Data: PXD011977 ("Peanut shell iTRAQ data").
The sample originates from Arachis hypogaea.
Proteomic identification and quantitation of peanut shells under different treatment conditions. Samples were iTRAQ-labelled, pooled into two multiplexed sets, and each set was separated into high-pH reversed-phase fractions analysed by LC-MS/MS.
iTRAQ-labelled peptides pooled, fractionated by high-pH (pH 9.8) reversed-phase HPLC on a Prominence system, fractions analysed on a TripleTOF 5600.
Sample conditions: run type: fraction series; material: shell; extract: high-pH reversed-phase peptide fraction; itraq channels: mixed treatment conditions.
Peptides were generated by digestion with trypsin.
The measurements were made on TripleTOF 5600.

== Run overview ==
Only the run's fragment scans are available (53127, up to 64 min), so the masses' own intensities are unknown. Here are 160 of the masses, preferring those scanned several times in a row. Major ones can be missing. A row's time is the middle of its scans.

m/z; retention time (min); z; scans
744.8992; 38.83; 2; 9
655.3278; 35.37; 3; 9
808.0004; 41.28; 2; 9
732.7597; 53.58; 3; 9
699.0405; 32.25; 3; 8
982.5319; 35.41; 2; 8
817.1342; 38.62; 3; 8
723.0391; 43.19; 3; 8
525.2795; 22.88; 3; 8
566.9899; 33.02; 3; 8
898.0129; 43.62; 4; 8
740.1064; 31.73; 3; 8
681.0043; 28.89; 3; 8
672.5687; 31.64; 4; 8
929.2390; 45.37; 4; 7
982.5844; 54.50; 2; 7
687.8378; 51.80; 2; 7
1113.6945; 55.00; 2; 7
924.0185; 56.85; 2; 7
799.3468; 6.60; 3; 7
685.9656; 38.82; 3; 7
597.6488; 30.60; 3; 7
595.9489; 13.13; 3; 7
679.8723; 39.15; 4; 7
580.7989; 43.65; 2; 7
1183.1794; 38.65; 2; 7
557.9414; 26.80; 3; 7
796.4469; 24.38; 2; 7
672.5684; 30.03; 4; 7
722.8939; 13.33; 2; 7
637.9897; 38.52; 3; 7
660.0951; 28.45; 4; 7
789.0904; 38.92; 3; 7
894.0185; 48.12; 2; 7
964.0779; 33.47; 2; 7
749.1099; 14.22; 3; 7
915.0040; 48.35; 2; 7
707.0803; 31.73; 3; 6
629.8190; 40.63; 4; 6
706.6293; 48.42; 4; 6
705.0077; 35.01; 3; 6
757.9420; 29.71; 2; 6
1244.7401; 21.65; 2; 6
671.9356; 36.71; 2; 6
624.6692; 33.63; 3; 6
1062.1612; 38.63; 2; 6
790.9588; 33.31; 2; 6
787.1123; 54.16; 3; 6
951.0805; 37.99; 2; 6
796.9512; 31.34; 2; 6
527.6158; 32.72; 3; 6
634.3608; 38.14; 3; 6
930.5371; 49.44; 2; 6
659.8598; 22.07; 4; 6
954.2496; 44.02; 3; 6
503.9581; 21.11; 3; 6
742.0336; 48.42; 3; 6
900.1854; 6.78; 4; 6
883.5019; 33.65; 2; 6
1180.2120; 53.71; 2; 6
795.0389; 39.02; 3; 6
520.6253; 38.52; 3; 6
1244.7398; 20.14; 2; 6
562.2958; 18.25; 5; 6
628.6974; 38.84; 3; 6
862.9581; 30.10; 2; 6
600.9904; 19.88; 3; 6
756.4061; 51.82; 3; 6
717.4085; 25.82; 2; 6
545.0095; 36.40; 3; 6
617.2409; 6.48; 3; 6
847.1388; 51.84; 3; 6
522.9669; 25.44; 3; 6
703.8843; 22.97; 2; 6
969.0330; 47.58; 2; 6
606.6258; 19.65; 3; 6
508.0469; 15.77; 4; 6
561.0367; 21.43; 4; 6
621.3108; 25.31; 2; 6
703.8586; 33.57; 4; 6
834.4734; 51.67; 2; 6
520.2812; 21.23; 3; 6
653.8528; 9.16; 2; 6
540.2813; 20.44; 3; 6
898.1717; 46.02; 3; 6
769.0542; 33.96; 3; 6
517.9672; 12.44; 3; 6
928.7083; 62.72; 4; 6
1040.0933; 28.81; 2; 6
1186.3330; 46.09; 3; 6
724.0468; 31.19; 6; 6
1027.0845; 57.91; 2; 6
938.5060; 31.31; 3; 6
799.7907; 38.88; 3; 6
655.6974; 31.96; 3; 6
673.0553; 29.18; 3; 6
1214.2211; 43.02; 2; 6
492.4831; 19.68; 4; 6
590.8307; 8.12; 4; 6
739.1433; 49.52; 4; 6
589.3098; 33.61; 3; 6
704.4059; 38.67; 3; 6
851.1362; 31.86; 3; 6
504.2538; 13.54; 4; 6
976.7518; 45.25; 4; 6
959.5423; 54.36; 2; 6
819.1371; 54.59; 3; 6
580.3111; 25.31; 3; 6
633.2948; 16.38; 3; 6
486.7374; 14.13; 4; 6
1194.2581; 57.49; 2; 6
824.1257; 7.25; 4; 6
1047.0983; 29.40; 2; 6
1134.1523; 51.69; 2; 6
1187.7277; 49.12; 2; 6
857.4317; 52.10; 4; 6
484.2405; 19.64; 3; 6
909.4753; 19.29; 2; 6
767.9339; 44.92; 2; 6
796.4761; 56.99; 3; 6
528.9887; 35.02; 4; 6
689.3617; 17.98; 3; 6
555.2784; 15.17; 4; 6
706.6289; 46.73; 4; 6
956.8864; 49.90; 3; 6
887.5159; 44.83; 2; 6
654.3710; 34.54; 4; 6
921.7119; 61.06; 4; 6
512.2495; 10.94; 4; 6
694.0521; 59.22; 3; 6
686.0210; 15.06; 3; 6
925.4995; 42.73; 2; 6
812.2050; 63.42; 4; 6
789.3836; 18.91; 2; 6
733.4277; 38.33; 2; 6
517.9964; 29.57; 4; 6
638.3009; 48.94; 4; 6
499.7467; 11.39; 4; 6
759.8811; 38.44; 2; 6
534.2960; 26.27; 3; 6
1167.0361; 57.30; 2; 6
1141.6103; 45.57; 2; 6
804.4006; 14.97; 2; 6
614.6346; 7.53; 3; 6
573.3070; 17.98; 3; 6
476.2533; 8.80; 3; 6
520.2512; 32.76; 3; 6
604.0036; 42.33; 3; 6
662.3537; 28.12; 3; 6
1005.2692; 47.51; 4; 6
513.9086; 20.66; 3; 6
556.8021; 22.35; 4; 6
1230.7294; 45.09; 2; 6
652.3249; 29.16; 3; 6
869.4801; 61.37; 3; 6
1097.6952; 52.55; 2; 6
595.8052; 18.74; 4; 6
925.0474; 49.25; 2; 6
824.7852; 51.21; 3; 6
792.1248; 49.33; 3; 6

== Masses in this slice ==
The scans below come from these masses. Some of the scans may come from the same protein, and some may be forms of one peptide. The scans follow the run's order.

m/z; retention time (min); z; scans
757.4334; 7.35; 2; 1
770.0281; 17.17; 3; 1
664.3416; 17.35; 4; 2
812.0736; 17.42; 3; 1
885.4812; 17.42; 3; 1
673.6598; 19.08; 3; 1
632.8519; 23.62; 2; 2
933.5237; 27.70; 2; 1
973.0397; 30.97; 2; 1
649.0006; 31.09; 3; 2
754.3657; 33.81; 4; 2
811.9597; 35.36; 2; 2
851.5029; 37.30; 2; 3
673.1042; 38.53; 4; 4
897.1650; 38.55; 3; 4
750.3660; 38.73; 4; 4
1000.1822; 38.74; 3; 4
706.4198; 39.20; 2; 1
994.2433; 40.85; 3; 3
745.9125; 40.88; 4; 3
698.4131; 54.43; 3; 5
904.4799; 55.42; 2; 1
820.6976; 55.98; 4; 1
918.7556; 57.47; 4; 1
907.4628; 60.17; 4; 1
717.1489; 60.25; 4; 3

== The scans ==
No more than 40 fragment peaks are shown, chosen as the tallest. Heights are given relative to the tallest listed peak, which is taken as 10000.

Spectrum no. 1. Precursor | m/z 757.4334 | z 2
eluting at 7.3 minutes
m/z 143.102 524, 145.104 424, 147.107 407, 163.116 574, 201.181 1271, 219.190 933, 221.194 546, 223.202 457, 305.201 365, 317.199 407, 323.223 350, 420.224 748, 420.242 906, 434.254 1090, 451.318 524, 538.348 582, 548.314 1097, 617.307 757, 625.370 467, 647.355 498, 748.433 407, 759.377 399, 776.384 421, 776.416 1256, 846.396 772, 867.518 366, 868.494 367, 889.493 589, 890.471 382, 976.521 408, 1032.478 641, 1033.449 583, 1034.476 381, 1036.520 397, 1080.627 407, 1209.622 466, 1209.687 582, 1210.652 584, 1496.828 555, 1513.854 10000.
Fragment annotation:
b1	434.254
y1	451.318
y2	538.348
y3	625.370
b3	647.355
precursor-H2O^2	748.433
b4-NH3	759.377
b4	776.416
y5	867.518
b5	889.493
b6	976.521
y7	1080.627
Possible sequences:
  (itraq8)-ENVEISSK(itraq8) (high)
Protein: Pectinesterase (Ahy_A05g025042, A0A445D7V0)

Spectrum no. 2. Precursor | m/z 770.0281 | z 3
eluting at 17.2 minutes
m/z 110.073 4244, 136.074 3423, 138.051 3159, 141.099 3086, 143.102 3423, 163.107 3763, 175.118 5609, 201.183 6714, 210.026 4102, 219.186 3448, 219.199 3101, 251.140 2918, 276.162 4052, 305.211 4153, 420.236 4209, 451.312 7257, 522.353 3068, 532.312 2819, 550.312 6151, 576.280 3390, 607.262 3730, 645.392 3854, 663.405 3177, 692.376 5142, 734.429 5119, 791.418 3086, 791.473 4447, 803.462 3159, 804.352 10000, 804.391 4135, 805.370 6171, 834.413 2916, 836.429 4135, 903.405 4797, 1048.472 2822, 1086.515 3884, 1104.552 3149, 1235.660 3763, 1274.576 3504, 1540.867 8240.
Fragment annotation: nothing assigned
Possible sequences: no peptide assigned

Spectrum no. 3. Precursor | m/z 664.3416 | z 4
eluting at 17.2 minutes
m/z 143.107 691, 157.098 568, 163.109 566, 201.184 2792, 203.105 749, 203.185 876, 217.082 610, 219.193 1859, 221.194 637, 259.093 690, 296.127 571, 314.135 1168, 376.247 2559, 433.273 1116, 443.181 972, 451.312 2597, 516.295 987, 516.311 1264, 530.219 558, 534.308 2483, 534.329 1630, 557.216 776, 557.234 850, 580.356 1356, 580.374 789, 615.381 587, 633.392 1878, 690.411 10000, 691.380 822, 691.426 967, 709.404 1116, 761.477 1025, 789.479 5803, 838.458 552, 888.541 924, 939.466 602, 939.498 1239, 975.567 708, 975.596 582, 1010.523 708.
Fragment annotation:
internal VG	157.098
internal TD	217.082
internal EE	259.093
internal PTD-H2O	296.127
internal PTD	314.135
b1	376.247
b2	433.273
internal PTDE	443.181
y1	451.312
b3-H2O	516.311
b3	534.329
y2	580.356
b4-H2O	615.381
b4	633.392
b5	690.411
y3-H2O	691.380
y3	709.404
b6	789.479
y4	838.458
b7	888.541
y5	939.498
b8	975.567
y6	1010.523
Possible sequences:
  (itraq8)-AGTVGVVSPTDENIATEEEK(itraq8) (high)
Protein: Pentacotripeptide-repeat region of PRORP domain-containing protein (Ahy_B09g100236, A0A444XX80)

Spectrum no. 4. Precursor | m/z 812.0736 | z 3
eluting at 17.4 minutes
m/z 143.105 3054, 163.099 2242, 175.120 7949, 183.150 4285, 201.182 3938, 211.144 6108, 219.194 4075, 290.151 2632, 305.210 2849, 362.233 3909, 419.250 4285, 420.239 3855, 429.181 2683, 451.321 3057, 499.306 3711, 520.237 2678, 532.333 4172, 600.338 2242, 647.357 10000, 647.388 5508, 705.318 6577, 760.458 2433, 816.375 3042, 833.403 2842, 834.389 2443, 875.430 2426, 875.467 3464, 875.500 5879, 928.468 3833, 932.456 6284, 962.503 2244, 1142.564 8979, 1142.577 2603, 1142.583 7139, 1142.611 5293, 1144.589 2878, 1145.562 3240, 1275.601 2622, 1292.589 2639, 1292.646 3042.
Fragment annotation:
y1	175.120
internal PI-CO	183.150
internal PI	211.144
y2	290.151
b1	362.233
b2	419.250
y4	520.237
b3	532.333
b4	647.357
y6	705.318
b5	760.458
b6	875.467
y8	932.456
b7	962.503
y10	1142.583
b9-H2O	1145.562
b10-NH3	1275.601
b10	1292.646
Possible sequences:
  (itraq8)-GGLDIDSNSEPIVQGQTEDR (high)
Protein: BAT2 N-terminal domain-containing protein (Ahy_A01g002109, A0A445EQD9)

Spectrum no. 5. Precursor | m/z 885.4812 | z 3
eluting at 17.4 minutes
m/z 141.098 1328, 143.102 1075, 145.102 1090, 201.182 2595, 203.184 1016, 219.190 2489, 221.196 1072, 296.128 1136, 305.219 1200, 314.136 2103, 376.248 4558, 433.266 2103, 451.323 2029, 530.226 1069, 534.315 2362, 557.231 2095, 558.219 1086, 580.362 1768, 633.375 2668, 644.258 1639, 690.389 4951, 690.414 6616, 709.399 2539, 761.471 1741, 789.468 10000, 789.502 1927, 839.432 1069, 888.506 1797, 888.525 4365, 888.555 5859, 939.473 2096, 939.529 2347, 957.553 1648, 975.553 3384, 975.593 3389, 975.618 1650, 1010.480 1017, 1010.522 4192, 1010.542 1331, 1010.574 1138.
The same neutral mass as scan 3, at another charge and at about the same time. Shared peaks include scan 3's b3, b5, b6, b7, y1, y2, y3 and y6.
Fragment annotation:
b1	376.248
b2	433.266
y1	451.323
b3	534.315
y2	580.362
b4	633.375
b5	690.414
y3	709.399
b6	789.468
b7	888.555
y5	939.473
b8-H2O	957.553
b8	975.593
y6	1010.522
Possible sequences:
  (itraq8)-AGTVGVVSPTDENIATEEEK(itraq8) (high)
Protein: Pentacotripeptide-repeat region of PRORP domain-containing protein (Ahy_B09g100236, A0A444XX80)

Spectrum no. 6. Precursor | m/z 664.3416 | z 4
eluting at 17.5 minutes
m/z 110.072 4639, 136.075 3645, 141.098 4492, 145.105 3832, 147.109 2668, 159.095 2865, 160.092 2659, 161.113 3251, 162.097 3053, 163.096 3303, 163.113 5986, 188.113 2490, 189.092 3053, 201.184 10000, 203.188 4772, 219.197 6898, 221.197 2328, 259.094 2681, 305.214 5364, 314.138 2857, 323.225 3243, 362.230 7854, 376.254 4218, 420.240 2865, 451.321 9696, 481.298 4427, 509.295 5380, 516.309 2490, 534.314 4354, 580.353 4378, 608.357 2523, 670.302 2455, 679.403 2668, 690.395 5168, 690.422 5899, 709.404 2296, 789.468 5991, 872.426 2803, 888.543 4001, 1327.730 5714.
Same precursor as scan 3 and at about the same time. Recurring here: scan 3's b1, b5, b6, b7, y1, y2 and y3.
Fragment annotation:
whole tag	305.214
b1	376.254
y1	451.321
b3-H2O	516.309
b3	534.314
y2	580.353
internal PTDENI	670.302
b5	690.422
y3	709.404
b6	789.468
b7	888.543
Possible sequences:
  (itraq8)-AGTVGVVSPTDENIATEEEK(itraq8) (fairly high)
Protein: Pentacotripeptide-repeat region of PRORP domain-containing protein (Ahy_B09g100236, A0A444XX80)

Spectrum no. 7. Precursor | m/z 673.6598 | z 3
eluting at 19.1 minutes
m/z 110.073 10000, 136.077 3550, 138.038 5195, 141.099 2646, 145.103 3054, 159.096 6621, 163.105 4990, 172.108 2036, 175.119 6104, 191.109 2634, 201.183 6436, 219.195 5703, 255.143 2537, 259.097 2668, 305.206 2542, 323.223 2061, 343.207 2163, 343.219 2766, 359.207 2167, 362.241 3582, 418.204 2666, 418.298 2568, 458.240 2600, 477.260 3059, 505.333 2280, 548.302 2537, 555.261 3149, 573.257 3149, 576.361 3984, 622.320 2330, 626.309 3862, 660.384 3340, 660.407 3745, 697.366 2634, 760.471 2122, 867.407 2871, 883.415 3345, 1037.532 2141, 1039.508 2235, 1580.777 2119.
Fragment annotation:
immonium H	110.073
y1	175.119
b1	362.241
y4	418.204
y5	555.261
b3	622.320
y6	626.309
b6	867.407
y8	883.415
b8	1037.532
y10	1039.508
Possible sequences:
  (itraq8)-GMEGSTLGVWAAHGEGR (high)
Protein: phosphoribosylformylglycinamidine synthase (Ahy_A08g040231, A0A445BYL8)

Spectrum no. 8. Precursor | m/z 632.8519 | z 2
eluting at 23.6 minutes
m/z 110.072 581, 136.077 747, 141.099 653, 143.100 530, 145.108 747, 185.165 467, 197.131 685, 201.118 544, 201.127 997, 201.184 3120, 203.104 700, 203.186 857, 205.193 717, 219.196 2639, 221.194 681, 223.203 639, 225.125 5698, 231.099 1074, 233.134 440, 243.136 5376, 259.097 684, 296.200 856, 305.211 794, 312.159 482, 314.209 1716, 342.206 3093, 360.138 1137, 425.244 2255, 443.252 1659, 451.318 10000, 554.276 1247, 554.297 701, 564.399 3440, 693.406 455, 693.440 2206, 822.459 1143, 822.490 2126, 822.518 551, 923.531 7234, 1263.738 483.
Fragment annotation:
whole tag	305.211
b3	443.252
y1	451.318
b4-H2O	554.276
y2	564.399
y3	693.440
y4	822.490
Possible sequences:
  (ac)-MRIEELK(itraq8) (low)
Protein: phosphatidylglycerophosphatase (Ahy_B01g053631, A0A445AS52), if the peptide is right

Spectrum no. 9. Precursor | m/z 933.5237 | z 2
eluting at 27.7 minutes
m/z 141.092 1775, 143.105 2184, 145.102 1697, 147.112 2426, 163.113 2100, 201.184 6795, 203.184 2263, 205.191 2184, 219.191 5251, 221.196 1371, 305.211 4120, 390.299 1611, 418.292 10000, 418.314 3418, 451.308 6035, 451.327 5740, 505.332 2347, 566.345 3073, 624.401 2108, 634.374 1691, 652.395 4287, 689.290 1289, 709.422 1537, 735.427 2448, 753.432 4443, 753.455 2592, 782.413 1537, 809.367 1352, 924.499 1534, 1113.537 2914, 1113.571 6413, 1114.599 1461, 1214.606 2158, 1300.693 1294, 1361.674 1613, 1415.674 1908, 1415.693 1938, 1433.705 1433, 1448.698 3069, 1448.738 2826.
Fragment annotation:
whole tag	305.211
a1	390.299
b1	418.292
b2	505.332
y2	566.345
a3	624.401
b3	652.395
b4-H2O	735.427
b4	753.455
y4	782.413
precursor-H2O^2	924.499
y7	1113.571
y8	1214.606
b9	1300.693
y9	1361.674
b10	1415.693
y10	1448.738
Possible sequences:
  (itraq8)-LSFTPSFTDDK(itraq8) (high)
Protein: phosphoribosylformylglycinamidine synthase (Ahy_A08g040231, A0A445BYL8)

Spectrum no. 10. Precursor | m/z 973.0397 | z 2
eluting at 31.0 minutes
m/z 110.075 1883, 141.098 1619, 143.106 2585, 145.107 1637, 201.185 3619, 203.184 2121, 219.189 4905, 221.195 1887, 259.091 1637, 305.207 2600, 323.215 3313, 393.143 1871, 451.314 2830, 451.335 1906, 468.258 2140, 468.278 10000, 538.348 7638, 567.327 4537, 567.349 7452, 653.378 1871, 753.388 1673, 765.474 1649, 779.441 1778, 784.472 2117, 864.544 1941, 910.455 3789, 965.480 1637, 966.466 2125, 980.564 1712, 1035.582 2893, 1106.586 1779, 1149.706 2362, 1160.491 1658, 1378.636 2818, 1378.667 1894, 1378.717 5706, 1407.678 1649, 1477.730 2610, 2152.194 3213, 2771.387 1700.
Fragment annotation:
y1	451.314
b1	468.278
y2	538.348
b2	567.349
y3	653.378
b5	910.455
y6	1035.582
b7	1106.586
y9	1378.717
b9	1407.678
Possible sequences:
  (itraq8)-YVPDMPVWDSK(itraq8) (high)
Protein: Cyclase family protein (Ahy_A09g042167, A0A445BEY7)

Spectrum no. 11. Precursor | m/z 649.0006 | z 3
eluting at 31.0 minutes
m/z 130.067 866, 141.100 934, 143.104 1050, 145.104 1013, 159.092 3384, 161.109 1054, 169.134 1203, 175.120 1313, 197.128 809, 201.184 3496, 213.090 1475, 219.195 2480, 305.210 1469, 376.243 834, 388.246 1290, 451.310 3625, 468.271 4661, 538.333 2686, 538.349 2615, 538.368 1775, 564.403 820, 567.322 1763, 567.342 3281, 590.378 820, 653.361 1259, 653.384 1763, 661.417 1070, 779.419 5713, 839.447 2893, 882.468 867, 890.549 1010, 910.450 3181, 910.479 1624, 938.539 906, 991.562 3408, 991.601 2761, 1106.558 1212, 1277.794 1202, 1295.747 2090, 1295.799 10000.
The same neutral mass as scan 10, in a different charge state and at about the same time. Recurring here: that scan's b1, b2, b5, y1, y2 and y3.
Fragment annotation:
immonium W	159.092
whole tag	305.210
y1	451.310
b1	468.271
y2	538.349
b2	567.342
y3	653.384
b4	779.419
y4	839.447
a5	882.468
b5	910.450
y5	938.539
b7	1106.558
Possible sequences:
  (itraq8)-YVPDMPVWDSK(itraq8) (high)
Protein: Cyclase family protein (Ahy_A09g042167, A0A445BEY7)

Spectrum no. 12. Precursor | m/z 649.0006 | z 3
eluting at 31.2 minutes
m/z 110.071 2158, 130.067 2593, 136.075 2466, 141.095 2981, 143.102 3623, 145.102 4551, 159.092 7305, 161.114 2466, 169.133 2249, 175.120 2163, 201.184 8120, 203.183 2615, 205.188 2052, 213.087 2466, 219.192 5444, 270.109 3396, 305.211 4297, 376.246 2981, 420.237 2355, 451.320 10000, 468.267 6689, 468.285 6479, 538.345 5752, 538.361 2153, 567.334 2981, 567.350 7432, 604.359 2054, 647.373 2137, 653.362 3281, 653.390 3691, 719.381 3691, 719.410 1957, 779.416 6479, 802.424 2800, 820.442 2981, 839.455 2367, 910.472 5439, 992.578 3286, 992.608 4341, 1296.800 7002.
The same precursor as scan 11 and at about the same time. Shared peaks include that scan's b1, b2, b4, y1, y2, y3 and y4.
Fragment annotation:
immonium Y	136.075
immonium W	159.092
y4^2	420.237
y1	451.320
b1	468.267
y2	538.345
b2	567.350
y3	653.390
b4	779.416
y4	839.455
b5	910.472
Possible sequences:
  (itraq8)-YVPDMPVWDSK(itraq8) (high)
Protein: Cyclase family protein (Ahy_A09g042167, A0A445BEY7)

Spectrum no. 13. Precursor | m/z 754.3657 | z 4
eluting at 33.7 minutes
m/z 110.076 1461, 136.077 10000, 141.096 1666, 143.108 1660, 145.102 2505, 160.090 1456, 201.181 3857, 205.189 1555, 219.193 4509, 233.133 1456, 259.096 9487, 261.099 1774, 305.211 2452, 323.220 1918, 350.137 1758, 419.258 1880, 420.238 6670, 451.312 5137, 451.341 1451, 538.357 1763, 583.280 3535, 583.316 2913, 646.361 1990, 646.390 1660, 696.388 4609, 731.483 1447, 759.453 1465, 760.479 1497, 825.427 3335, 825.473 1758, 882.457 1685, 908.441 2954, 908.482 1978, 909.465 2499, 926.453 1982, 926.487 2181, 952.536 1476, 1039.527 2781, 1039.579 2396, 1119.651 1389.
Fragment annotation:
immonium Y	136.077
whole tag	305.211
internal YGE	350.137
b1	420.238
y1	451.312
y2	538.357
b3	696.388
b4	825.427
b5-H2O	908.482
b5	926.487
y8	952.536
b6	1039.579
Possible sequences:
  (itraq8)-DYLETLYYGEYM(ox)NSGAGAGTSK(itraq8) (fairly high)
Protein: Pectinesterase (Ahy_A05g025042, A0A445D7V0)

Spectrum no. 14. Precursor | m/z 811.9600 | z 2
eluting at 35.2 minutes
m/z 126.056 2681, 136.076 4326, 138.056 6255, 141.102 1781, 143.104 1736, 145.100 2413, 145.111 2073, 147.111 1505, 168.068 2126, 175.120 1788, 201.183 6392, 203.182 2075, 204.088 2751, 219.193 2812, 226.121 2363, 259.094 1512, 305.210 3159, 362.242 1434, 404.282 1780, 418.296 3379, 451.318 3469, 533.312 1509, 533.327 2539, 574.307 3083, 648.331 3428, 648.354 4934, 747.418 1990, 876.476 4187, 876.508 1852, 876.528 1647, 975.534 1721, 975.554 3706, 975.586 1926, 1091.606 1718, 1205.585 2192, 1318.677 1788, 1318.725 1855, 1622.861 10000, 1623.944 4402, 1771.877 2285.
Fragment annotation:
immonium Y	136.076
y1	175.120
internal PAG	226.121
b1	418.296
b2	533.327
b3	648.354
b4	747.418
y8	876.508
y9	975.554
Possible sequences:
  (itraq8)-LDDVPAGIYSLR (fairly high)
Protein: Cyclase family protein (Ahy_A09g042167, A0A445BEY7)

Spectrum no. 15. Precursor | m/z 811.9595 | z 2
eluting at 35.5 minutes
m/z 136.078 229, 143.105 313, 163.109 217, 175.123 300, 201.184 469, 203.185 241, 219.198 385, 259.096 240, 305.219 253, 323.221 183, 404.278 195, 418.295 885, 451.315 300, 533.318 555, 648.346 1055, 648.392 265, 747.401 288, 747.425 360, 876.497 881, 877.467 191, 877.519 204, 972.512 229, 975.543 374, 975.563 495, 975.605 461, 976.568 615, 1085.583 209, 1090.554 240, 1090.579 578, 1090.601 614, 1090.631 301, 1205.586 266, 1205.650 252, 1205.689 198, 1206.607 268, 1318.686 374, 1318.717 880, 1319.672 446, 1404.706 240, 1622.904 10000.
The same precursor as scan 14 and at about the same time. Recurring here: scan 14's b1, b2, b3, b4, y8 and y9.
Fragment annotation:
immonium Y	136.078
b1	418.295
b2	533.318
b3	648.346
b4	747.425
y8	876.497
b7	972.512
y9	975.563
y10	1090.579
precursor	1622.904
Possible sequences:
  (itraq8)-LDDVPAGIYSLR (fairly high)
Protein: Cyclase family protein (Ahy_A09g042167, A0A445BEY7)

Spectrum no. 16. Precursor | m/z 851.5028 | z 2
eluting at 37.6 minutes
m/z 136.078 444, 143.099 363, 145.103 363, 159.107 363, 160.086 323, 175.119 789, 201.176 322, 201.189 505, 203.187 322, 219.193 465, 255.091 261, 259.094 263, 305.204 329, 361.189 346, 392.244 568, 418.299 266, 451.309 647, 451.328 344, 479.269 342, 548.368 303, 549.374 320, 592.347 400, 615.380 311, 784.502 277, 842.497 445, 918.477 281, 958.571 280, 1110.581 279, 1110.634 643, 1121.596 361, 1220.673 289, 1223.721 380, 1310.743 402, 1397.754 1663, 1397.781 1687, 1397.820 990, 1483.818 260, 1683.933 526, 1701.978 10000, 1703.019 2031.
Fragment annotation:
immonium Y	136.078
y1	175.119
b1	392.244
b2	479.269
y7	784.502
precursor-H2O^2	842.497
b5	918.477
y9	1110.634
y10	1223.721
y11	1310.743
b10-NH3	1397.754
precursor	1701.978
Possible sequences:
  (itraq8)-SSLYYVNLVAIR (fairly high)
Protein: Peptidase A1 domain-containing protein (Ahy_B08g090003, A0A444XZC8)

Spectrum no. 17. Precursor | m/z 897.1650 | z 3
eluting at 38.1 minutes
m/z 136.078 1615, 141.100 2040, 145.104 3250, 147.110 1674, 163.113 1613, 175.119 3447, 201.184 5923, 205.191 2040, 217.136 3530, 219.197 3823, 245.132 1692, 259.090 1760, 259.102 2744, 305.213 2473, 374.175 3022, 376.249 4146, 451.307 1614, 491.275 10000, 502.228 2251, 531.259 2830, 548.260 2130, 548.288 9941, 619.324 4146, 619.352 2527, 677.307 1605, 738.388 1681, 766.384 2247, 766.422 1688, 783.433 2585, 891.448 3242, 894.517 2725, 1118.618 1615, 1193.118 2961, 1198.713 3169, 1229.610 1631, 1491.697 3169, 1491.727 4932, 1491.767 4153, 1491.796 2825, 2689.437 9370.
Fragment annotation:
y1	175.119
whole tag	305.213
b1	376.249
b2	491.275
internal PFEQ	502.228
y4-NH3	531.259
y4	548.288
b3	619.324
y7	891.448
b5	1198.713
y10-H2O	1229.610
y12	1491.767
precursor	2689.437
Possible sequences:
  (itraq8)-ADQFK(itraq8)PFEQVTLEPFER (fairly high)
Protein: Mediator of RNA polymerase II transcription subunit 36a (Ahy_A03g016818, A0A445E4F1)

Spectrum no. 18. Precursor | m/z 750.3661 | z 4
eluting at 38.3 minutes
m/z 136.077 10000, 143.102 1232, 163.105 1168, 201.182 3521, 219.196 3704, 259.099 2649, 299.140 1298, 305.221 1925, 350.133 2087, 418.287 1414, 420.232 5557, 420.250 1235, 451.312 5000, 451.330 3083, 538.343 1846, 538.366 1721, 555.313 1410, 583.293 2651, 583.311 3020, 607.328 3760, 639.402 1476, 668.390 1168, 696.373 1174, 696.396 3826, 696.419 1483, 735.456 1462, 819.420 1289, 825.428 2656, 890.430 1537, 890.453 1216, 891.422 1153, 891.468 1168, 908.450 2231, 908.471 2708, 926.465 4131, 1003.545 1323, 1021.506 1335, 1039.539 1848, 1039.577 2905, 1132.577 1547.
Relative to scan 13, this peptide measures about 16.00 Da lighter. The peaks in common include that scan's b1, b3, b4, b5, b6, y1 and y2.
Fragment annotation:
immonium Y	136.077
internal YGE	350.133
b1	420.232
y1	451.312
y2	538.343
a2	555.313
b2	583.311
y3	639.402
a3	668.390
b3	696.396
y4	696.419
b4	825.428
b5-H2O	908.471
b5	926.465
b6	1039.577
Possible sequences:
  (itraq8)-DYLETLYYGEYMNSGAGAGTSK(itraq8) (fairly high)
Protein: Pectinesterase (Ahy_A05g025042, A0A445D7V0)

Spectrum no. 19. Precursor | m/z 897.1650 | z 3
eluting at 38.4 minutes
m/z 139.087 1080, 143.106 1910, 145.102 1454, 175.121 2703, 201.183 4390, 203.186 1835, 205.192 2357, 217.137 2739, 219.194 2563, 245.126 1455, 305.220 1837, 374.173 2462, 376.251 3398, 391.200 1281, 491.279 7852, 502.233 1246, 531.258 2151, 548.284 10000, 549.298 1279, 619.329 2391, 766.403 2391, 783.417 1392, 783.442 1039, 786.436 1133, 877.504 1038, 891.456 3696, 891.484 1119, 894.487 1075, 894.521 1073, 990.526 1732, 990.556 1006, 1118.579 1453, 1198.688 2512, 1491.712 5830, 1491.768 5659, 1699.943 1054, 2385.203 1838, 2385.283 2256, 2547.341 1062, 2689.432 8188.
Same precursor as scan 17 and at about the same time. Shared peaks include scan 17's b1, b2, b3, b5, y1, y4, y7 and y12.
Fragment annotation:
y1	175.121
internal PFE	374.173
b1	376.251
b2	491.279
internal PFEQ	502.233
y4-NH3	531.258
y4	548.284
b3	619.329
b4	766.403
b8^2	786.436
y7	891.456
precursor-NH3^3	891.484
y8	990.526
y9	1118.579
b5	1198.688
y12	1491.768
b9	1699.943
precursor	2689.432
Possible sequences:
  (itraq8)-ADQFK(itraq8)PFEQVTLEPFER (high)
Protein: Mediator of RNA polymerase II transcription subunit 36a (Ahy_A03g016818, A0A445E4F1)

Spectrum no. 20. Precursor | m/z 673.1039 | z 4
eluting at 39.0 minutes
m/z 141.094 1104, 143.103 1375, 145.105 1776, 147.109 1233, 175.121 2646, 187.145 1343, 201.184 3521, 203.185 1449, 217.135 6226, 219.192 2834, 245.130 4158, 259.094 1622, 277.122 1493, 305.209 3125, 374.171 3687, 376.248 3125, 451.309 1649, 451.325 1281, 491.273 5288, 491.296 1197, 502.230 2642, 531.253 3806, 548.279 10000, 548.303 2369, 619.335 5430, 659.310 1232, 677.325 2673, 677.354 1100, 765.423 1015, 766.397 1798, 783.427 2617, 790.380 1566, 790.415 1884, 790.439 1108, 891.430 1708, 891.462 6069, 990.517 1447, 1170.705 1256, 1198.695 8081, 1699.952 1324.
The same neutral mass as scan 17, in a different charge state. The peaks in common include scan 17's b1, b2, b3, b5, y1, y4 and y7.
Fragment annotation:
y1	175.121
internal PF-CO	217.135
internal PF	245.130
whole tag	305.209
internal PFE	374.171
b1	376.248
b2	491.273
internal PFEQ	502.230
y4-NH3	531.253
y4	548.279
b3	619.335
y5-H2O	659.310
y5	677.325
b4	766.397
y6	790.415
y7	891.462
y8	990.517
a5	1170.705
b5	1198.695
b9	1699.952
Possible sequences:
  (itraq8)-ADQFK(itraq8)PFEQVTLEPFER (high)
Protein: Mediator of RNA polymerase II transcription subunit 36a (Ahy_A03g016818, A0A445E4F1)

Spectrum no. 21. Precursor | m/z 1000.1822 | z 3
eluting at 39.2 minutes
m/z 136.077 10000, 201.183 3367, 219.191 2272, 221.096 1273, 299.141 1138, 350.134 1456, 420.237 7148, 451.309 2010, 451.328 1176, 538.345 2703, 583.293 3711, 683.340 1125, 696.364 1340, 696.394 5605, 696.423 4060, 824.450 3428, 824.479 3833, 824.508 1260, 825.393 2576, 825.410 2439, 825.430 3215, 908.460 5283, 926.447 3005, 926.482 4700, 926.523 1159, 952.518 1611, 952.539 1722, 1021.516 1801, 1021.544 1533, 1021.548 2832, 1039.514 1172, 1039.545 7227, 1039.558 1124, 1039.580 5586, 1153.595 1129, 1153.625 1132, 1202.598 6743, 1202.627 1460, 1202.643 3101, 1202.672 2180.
Same neutral mass as scan 18, at another charge. The peaks in common include scan 18's b1, b3, b4, b5, b6, y2 and y4.
Fragment annotation:
immonium Y	136.077
internal YGE	350.134
b1	420.237
y2	538.345
b2	583.293
b3	696.394
y4	696.423
y6	824.479
b4	825.430
b5-H2O	908.460
b5	926.482
y8	952.539
b6-H2O	1021.548
b6	1039.558
y10	1153.625
b7	1202.627
Possible sequences:
  (itraq8)-DYLETLYYGEYMNSGAGAGTSK(itraq8) (high)
Protein: Pectinesterase (Ahy_A05g025042, A0A445D7V0)

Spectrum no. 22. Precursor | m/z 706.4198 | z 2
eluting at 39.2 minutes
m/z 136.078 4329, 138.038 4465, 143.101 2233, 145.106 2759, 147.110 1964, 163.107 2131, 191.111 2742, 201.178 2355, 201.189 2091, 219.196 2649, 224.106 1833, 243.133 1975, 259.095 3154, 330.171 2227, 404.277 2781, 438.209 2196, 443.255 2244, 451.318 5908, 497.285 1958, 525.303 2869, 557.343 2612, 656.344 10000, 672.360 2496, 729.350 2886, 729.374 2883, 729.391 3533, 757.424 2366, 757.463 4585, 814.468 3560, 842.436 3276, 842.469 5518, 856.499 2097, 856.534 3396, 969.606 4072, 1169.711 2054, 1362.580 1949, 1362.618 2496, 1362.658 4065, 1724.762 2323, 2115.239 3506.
Fragment annotation: nothing assigned
Possible sequences: unknown

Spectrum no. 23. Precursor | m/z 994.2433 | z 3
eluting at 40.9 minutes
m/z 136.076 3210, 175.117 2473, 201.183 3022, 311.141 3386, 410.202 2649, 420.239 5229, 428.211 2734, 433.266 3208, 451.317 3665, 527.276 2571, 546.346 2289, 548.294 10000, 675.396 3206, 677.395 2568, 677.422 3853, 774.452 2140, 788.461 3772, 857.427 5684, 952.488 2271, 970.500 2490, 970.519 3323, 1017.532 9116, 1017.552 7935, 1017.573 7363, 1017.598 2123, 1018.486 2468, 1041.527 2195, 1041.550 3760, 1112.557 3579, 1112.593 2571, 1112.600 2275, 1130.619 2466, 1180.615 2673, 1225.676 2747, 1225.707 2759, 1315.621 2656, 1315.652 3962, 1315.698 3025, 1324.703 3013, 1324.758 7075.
Fragment annotation:
b1	420.239
internal PSGSV	428.211
y1	451.317
b2	548.294
y3	677.422
b5	857.427
b6-H2O	952.488
b6	970.519
y6	1017.552
b7	1041.550
b8	1112.593
y7	1130.619
b9	1225.676
b10	1324.758
Possible sequences:
  (itraq8)-DQPPDLAALVPSGSVVLPDQPEK(itraq8) (high)
Protein: YbaK/aminoacyl-tRNA synthetase-associated domain-containing protein (Ahy_A07g033654, A0A445C9R6)

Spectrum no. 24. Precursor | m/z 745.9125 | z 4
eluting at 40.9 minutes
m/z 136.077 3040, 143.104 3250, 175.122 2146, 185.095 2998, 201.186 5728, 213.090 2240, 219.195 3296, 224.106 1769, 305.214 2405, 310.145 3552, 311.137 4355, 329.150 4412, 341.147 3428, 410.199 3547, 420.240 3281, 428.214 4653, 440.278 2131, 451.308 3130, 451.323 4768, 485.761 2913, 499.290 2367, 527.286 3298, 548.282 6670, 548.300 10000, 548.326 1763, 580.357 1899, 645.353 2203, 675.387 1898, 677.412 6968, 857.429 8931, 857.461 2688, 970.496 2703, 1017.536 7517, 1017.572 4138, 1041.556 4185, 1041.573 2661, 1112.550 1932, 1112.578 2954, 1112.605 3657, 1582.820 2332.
The same neutral mass as scan 23, in a different charge state and at about the same time. Shared peaks include scan 23's b1, b2, b5, b7, b8, y1, y3 and y6.
Fragment annotation:
whole tag	305.214
internal PDQ	341.147
b1	420.240
internal PSGSV	428.214
y1	451.323
b2	548.300
y2	580.357
b3	645.353
y3	677.412
b5	857.429
b6	970.496
y6	1017.536
b7	1041.556
b8	1112.578
y7-H2O	1112.605
Possible sequences:
  (itraq8)-DQPPDLAALVPSGSVVLPDQPEK(itraq8) (high)
Protein: YbaK/aminoacyl-tRNA synthetase-associated domain-containing protein (Ahy_A07g033654, A0A445C9R6)

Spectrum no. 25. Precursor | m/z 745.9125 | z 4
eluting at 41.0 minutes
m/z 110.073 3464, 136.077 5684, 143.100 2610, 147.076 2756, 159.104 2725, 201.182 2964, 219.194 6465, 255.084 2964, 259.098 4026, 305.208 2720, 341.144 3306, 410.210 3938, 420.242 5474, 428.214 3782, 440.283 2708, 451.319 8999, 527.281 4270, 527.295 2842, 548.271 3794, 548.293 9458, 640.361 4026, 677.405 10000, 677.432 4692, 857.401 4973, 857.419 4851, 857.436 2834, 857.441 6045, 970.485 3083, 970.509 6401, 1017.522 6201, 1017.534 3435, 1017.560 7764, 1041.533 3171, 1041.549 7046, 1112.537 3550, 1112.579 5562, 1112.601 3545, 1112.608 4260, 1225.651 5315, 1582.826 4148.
Same precursor as scan 24 and at about the same time. Shared peaks include scan 24's b1, b2, b5, b6, b7, b8, y1 and y3.
Fragment annotation:
internal PDQ	341.144
b1	420.242
internal PSGSV	428.214
y1	451.319
internal PSGSVV	527.281
b2	548.293
y3	677.405
b5	857.436
b6	970.509
y6	1017.560
b7	1041.549
b8	1112.579
y7-H2O	1112.608
b9	1225.651
Possible sequences:
  (itraq8)-DQPPDLAALVPSGSVVLPDQPEK(itraq8) (fairly high)
Protein: YbaK/aminoacyl-tRNA synthetase-associated domain-containing protein (Ahy_A07g033654, A0A445C9R6)

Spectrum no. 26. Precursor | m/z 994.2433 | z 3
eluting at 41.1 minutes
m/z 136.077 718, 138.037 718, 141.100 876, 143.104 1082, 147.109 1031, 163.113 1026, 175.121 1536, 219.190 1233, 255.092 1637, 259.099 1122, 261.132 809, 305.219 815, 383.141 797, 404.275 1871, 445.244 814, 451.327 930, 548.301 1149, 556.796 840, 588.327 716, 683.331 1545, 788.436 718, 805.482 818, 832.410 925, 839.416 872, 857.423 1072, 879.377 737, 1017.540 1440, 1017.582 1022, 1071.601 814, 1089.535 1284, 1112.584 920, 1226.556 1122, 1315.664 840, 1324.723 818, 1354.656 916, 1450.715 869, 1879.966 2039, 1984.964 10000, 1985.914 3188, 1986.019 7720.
The same precursor as scan 23 and at about the same time. Shared peaks include that scan's b2, b5, b8, y1 and y6.
Fragment annotation:
y1	451.327
b2	548.301
y4-NH3	788.436
y4	805.482
b5-H2O	839.416
b5	857.423
y6	1017.540
b8	1112.584
b10	1324.723
Possible sequences:
  (itraq8)-DQPPDLAALVPSGSVVLPDQPEK(itraq8) (fairly high)
Protein: YbaK/aminoacyl-tRNA synthetase-associated domain-containing protein (Ahy_A07g033654, A0A445C9R6)

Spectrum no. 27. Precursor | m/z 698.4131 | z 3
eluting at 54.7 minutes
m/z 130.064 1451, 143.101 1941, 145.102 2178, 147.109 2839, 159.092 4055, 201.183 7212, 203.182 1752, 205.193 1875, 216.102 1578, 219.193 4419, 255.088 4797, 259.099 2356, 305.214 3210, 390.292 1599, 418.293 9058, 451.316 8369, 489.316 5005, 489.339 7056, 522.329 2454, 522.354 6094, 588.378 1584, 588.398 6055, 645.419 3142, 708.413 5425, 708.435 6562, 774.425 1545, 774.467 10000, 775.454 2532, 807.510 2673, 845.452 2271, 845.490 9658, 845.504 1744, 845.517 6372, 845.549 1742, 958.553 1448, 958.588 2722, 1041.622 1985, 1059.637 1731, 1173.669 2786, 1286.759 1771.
Fragment annotation:
immonium W	159.092
whole tag	305.214
b1	418.293
y1	451.316
b2	489.339
y2	522.354
b3	588.398
b4	645.419
y3	708.435
b5	774.467
y4	807.510
b6	845.504
b7	958.588
b8-H2O	1041.622
b8	1059.637
b9	1173.669
b10	1286.759
Possible sequences:
  (itraq8)-LAVGEALTNLVWAK(itraq8) (high)
Protein: phosphoribosylformylglycinamidine synthase (Ahy_A08g040231, A0A445BYL8)

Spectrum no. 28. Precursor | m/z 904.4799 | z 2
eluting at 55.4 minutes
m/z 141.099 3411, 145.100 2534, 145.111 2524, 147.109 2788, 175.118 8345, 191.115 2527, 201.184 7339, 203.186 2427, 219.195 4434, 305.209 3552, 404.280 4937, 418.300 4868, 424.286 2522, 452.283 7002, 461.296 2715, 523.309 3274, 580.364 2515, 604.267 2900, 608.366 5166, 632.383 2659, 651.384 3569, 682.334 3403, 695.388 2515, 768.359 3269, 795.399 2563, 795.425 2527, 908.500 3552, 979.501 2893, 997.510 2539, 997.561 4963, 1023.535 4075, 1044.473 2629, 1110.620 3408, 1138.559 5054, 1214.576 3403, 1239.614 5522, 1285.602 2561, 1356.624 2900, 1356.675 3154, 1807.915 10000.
Fragment annotation:
y1	175.118
whole tag	305.209
a1	424.286
b1	452.283
b2	523.309
y5-NH3	604.267
b4	651.384
y6	768.359
y8	1044.473
y10	1214.576
y11	1285.602
y12	1356.675
precursor	1807.915
Possible sequences:
  (itraq8)-FAAGLFEFPFSDR (high)
Protein: Uncharacterized protein (Ahy_B01g051872, A0A445AN76)

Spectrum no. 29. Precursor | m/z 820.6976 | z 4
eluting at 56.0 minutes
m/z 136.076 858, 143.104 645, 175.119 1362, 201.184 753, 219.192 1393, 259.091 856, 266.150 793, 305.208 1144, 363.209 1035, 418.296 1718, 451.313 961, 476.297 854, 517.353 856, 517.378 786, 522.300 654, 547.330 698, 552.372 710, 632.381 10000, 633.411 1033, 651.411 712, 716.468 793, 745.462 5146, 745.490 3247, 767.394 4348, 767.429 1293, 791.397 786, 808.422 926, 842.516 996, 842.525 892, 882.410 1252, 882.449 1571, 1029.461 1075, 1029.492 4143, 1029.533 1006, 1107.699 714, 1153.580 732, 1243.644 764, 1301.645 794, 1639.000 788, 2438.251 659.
Fragment annotation:
y1	175.119
internal PPA	266.150
b1	418.296
y4	522.300
b3	632.381
b4	745.462
y7	767.394
b5	842.525
y8	882.449
y9	1029.492
y11	1243.644
y24	2438.251
Possible sequences:
  (itraq8)-IVDIPPPALAFNPTTGAGTIFDSGTVFTR (fairly high)
Protein: Peptidase A1 domain-containing protein (Ahy_B08g090003, A0A444XZC8)

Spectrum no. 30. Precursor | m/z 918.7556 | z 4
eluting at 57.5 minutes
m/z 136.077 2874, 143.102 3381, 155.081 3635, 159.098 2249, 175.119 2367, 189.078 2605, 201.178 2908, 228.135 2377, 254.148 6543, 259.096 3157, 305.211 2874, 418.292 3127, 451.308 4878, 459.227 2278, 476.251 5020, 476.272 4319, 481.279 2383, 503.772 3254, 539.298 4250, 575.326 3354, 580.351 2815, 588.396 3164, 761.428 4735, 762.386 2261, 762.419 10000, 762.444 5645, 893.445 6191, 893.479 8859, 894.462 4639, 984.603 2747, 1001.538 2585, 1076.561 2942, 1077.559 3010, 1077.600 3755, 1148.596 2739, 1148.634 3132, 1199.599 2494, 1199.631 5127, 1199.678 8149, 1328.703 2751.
Fragment annotation:
y1	175.119
internal PGV	254.148
whole tag	305.211
y4-NH3	459.227
internal PGVVQ	481.279
y5	575.326
b4	762.419
b5	893.479
y9	1001.538
b7	1077.600
b8	1148.634
y11	1199.631
y12	1328.703
Possible sequences:
  (itraq8)-QTIDMLAALGMSDIPGVVQVEPTAVQQVPFGR (fairly high)
Protein: 40S ribosomal protein (Ahy_A02g005651, A0A445E7X0)

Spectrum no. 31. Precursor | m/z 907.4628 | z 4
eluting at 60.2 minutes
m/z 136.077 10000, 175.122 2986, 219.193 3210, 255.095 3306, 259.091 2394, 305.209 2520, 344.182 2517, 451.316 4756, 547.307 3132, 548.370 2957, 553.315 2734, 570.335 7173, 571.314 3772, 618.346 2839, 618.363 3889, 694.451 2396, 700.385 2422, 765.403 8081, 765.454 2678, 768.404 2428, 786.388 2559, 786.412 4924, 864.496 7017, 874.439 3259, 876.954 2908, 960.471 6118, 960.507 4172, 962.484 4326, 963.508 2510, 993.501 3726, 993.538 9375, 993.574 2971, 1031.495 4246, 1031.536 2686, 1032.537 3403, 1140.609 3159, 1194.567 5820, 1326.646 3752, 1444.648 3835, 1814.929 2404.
Fragment annotation:
immonium Y	136.077
y1	175.122
whole tag	305.209
b2	547.307
y5-NH3	553.315
y5	570.335
b3	618.346
y7-H2O	768.404
y7	786.412
b5	864.496
y9	960.471
b6	993.538
y10	1031.495
b7	1140.609
y11	1194.567
b9	1326.646
y13	1444.648
Possible sequences:
  (itraq8)-NQAFVEFADLNQAISMVSYYASSSEPAQVR (fairly high)
Protein: RRM domain-containing protein (Ahy_A10g047665, A0A445B374)

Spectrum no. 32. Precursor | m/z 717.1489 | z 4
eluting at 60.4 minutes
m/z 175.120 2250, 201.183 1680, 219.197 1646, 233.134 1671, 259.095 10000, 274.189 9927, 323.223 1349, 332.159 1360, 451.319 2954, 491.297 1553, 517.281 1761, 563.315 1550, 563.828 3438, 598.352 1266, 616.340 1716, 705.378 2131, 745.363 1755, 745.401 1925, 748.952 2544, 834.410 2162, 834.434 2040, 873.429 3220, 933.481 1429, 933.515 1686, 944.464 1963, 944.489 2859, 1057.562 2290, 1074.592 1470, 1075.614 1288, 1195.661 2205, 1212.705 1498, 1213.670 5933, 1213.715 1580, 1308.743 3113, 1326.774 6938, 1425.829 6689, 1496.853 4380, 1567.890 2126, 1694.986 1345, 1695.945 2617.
Fragment annotation:
y1	175.120
y8	933.515
b17^2	1195.661
y10	1496.853
y11	1567.890
y13	1695.945
Possible sequences:
  (itraq8)-FYLGDVGNGAAMK(itraq8)LVNMIMGR (low)
Protein: 6-phosphogluconate dehydrogenase NADP-binding domain-containing protein (Ahy_A04g017811, A0A445DC58), if the peptide is right

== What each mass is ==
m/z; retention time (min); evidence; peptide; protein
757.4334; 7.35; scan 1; (itraq8)-ENVEISSK(itraq8); Pectinesterase (A0A445D7V0)
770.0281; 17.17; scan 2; unknown; -
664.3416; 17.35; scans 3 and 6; (itraq8)-AGTVGVVSPTDENIATEEEK(itraq8); Pentacotripeptide-repeat region of PRORP domain-containing protein (A0A444XX80)
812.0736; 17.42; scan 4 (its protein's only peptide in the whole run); (itraq8)-GGLDIDSNSEPIVQGQTEDR; BAT2 N-terminal domain-containing protein (A0A445EQD9) (rests on one peptide)
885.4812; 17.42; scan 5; (itraq8)-AGTVGVVSPTDENIATEEEK(itraq8); Pentacotripeptide-repeat region of PRORP domain-containing protein (A0A444XX80)
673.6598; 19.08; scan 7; (itraq8)-GMEGSTLGVWAAHGEGR; phosphoribosylformylglycinamidine synthase (A0A445BYL8)
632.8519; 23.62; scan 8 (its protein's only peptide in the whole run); (ac)-MRIEELK(itraq8) (uncertain); phosphatidylglycerophosphatase (A0A445AS52), if the peptide is right (rests on one peptide)
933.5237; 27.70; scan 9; (itraq8)-LSFTPSFTDDK(itraq8); phosphoribosylformylglycinamidine synthase (A0A445BYL8)
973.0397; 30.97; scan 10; (itraq8)-YVPDMPVWDSK(itraq8); Cyclase family protein (A0A445BEY7)
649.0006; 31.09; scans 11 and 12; (itraq8)-YVPDMPVWDSK(itraq8); Cyclase family protein (A0A445BEY7)
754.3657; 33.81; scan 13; (itraq8)-DYLETLYYGEYM(ox)NSGAGAGTSK(itraq8); Pectinesterase (A0A445D7V0)
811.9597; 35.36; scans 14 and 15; (itraq8)-LDDVPAGIYSLR; Cyclase family protein (A0A445BEY7)
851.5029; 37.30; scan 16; (itraq8)-SSLYYVNLVAIR; Peptidase A1 domain-containing protein (A0A444XZC8)
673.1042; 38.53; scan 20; (itraq8)-ADQFK(itraq8)PFEQVTLEPFER; Mediator of RNA polymerase II transcription subunit 36a (A0A445E4F1)
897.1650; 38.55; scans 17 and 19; (itraq8)-ADQFK(itraq8)PFEQVTLEPFER; Mediator of RNA polymerase II transcription subunit 36a (A0A445E4F1)
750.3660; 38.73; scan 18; (itraq8)-DYLETLYYGEYMNSGAGAGTSK(itraq8); Pectinesterase (A0A445D7V0)
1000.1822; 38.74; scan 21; (itraq8)-DYLETLYYGEYMNSGAGAGTSK(itraq8); Pectinesterase (A0A445D7V0)
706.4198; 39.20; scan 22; unknown; -
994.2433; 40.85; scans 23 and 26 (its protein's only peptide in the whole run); (itraq8)-DQPPDLAALVPSGSVVLPDQPEK(itraq8); YbaK/aminoacyl-tRNA synthetase-associated domain-containing protein (A0A445C9R6) (rests on one peptide)
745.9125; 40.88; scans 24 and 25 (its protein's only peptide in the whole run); (itraq8)-DQPPDLAALVPSGSVVLPDQPEK(itraq8); YbaK/aminoacyl-tRNA synthetase-associated domain-containing protein (A0A445C9R6) (rests on one peptide)
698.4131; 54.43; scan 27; (itraq8)-LAVGEALTNLVWAK(itraq8); phosphoribosylformylglycinamidine synthase (A0A445BYL8)
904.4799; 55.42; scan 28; (itraq8)-FAAGLFEFPFSDR; Uncharacterized protein (A0A445AN76)
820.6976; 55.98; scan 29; (itraq8)-IVDIPPPALAFNPTTGAGTIFDSGTVFTR; Peptidase A1 domain-containing protein (A0A444XZC8)
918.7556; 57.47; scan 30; (itraq8)-QTIDMLAALGMSDIPGVVQVEPTAVQQVPFGR; 40S ribosomal protein (A0A445E7X0)
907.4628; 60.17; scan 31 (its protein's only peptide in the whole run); (itraq8)-NQAFVEFADLNQAISMVSYYASSSEPAQVR; RRM domain-containing protein (A0A445B374) (rests on one peptide)
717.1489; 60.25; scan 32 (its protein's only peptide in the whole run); (itraq8)-FYLGDVGNGAAMK(itraq8)LVNMIMGR (only a guess); 6-phosphogluconate dehydrogenase NADP-binding domain-containing protein (A0A445DC58), if the peptide is right (rests on one peptide)

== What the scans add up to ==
- Scans 1, 13, 18 and 21: 2 peptides of Pectinesterase (Ahy_A05g025042, A0A445D7V0). These scans cover residues 280-287 and 490-511 of its 553 residues.
- Scans 7, 9 and 27: 3 peptides of phosphoribosylformylglycinamidine synthase (Ahy_A08g040231, A0A445BYL8). These scans cover residues 863-876, 1161-1171 and 1333-1349 of its 1448 residues.
- Scans 10, 11, 12, 14 and 15: 2 peptides of Cyclase family protein (Ahy_A09g042167, A0A445BEY7). These scans cover residues 350-360 and 507-518 of its 572 residues.
- Scans 16 and 29: 2 peptides of Peptidase A1 domain-containing protein (Ahy_B08g090003, A0A444XZC8). These scans cover residues 286-297 and 302-330 of its 443 residues.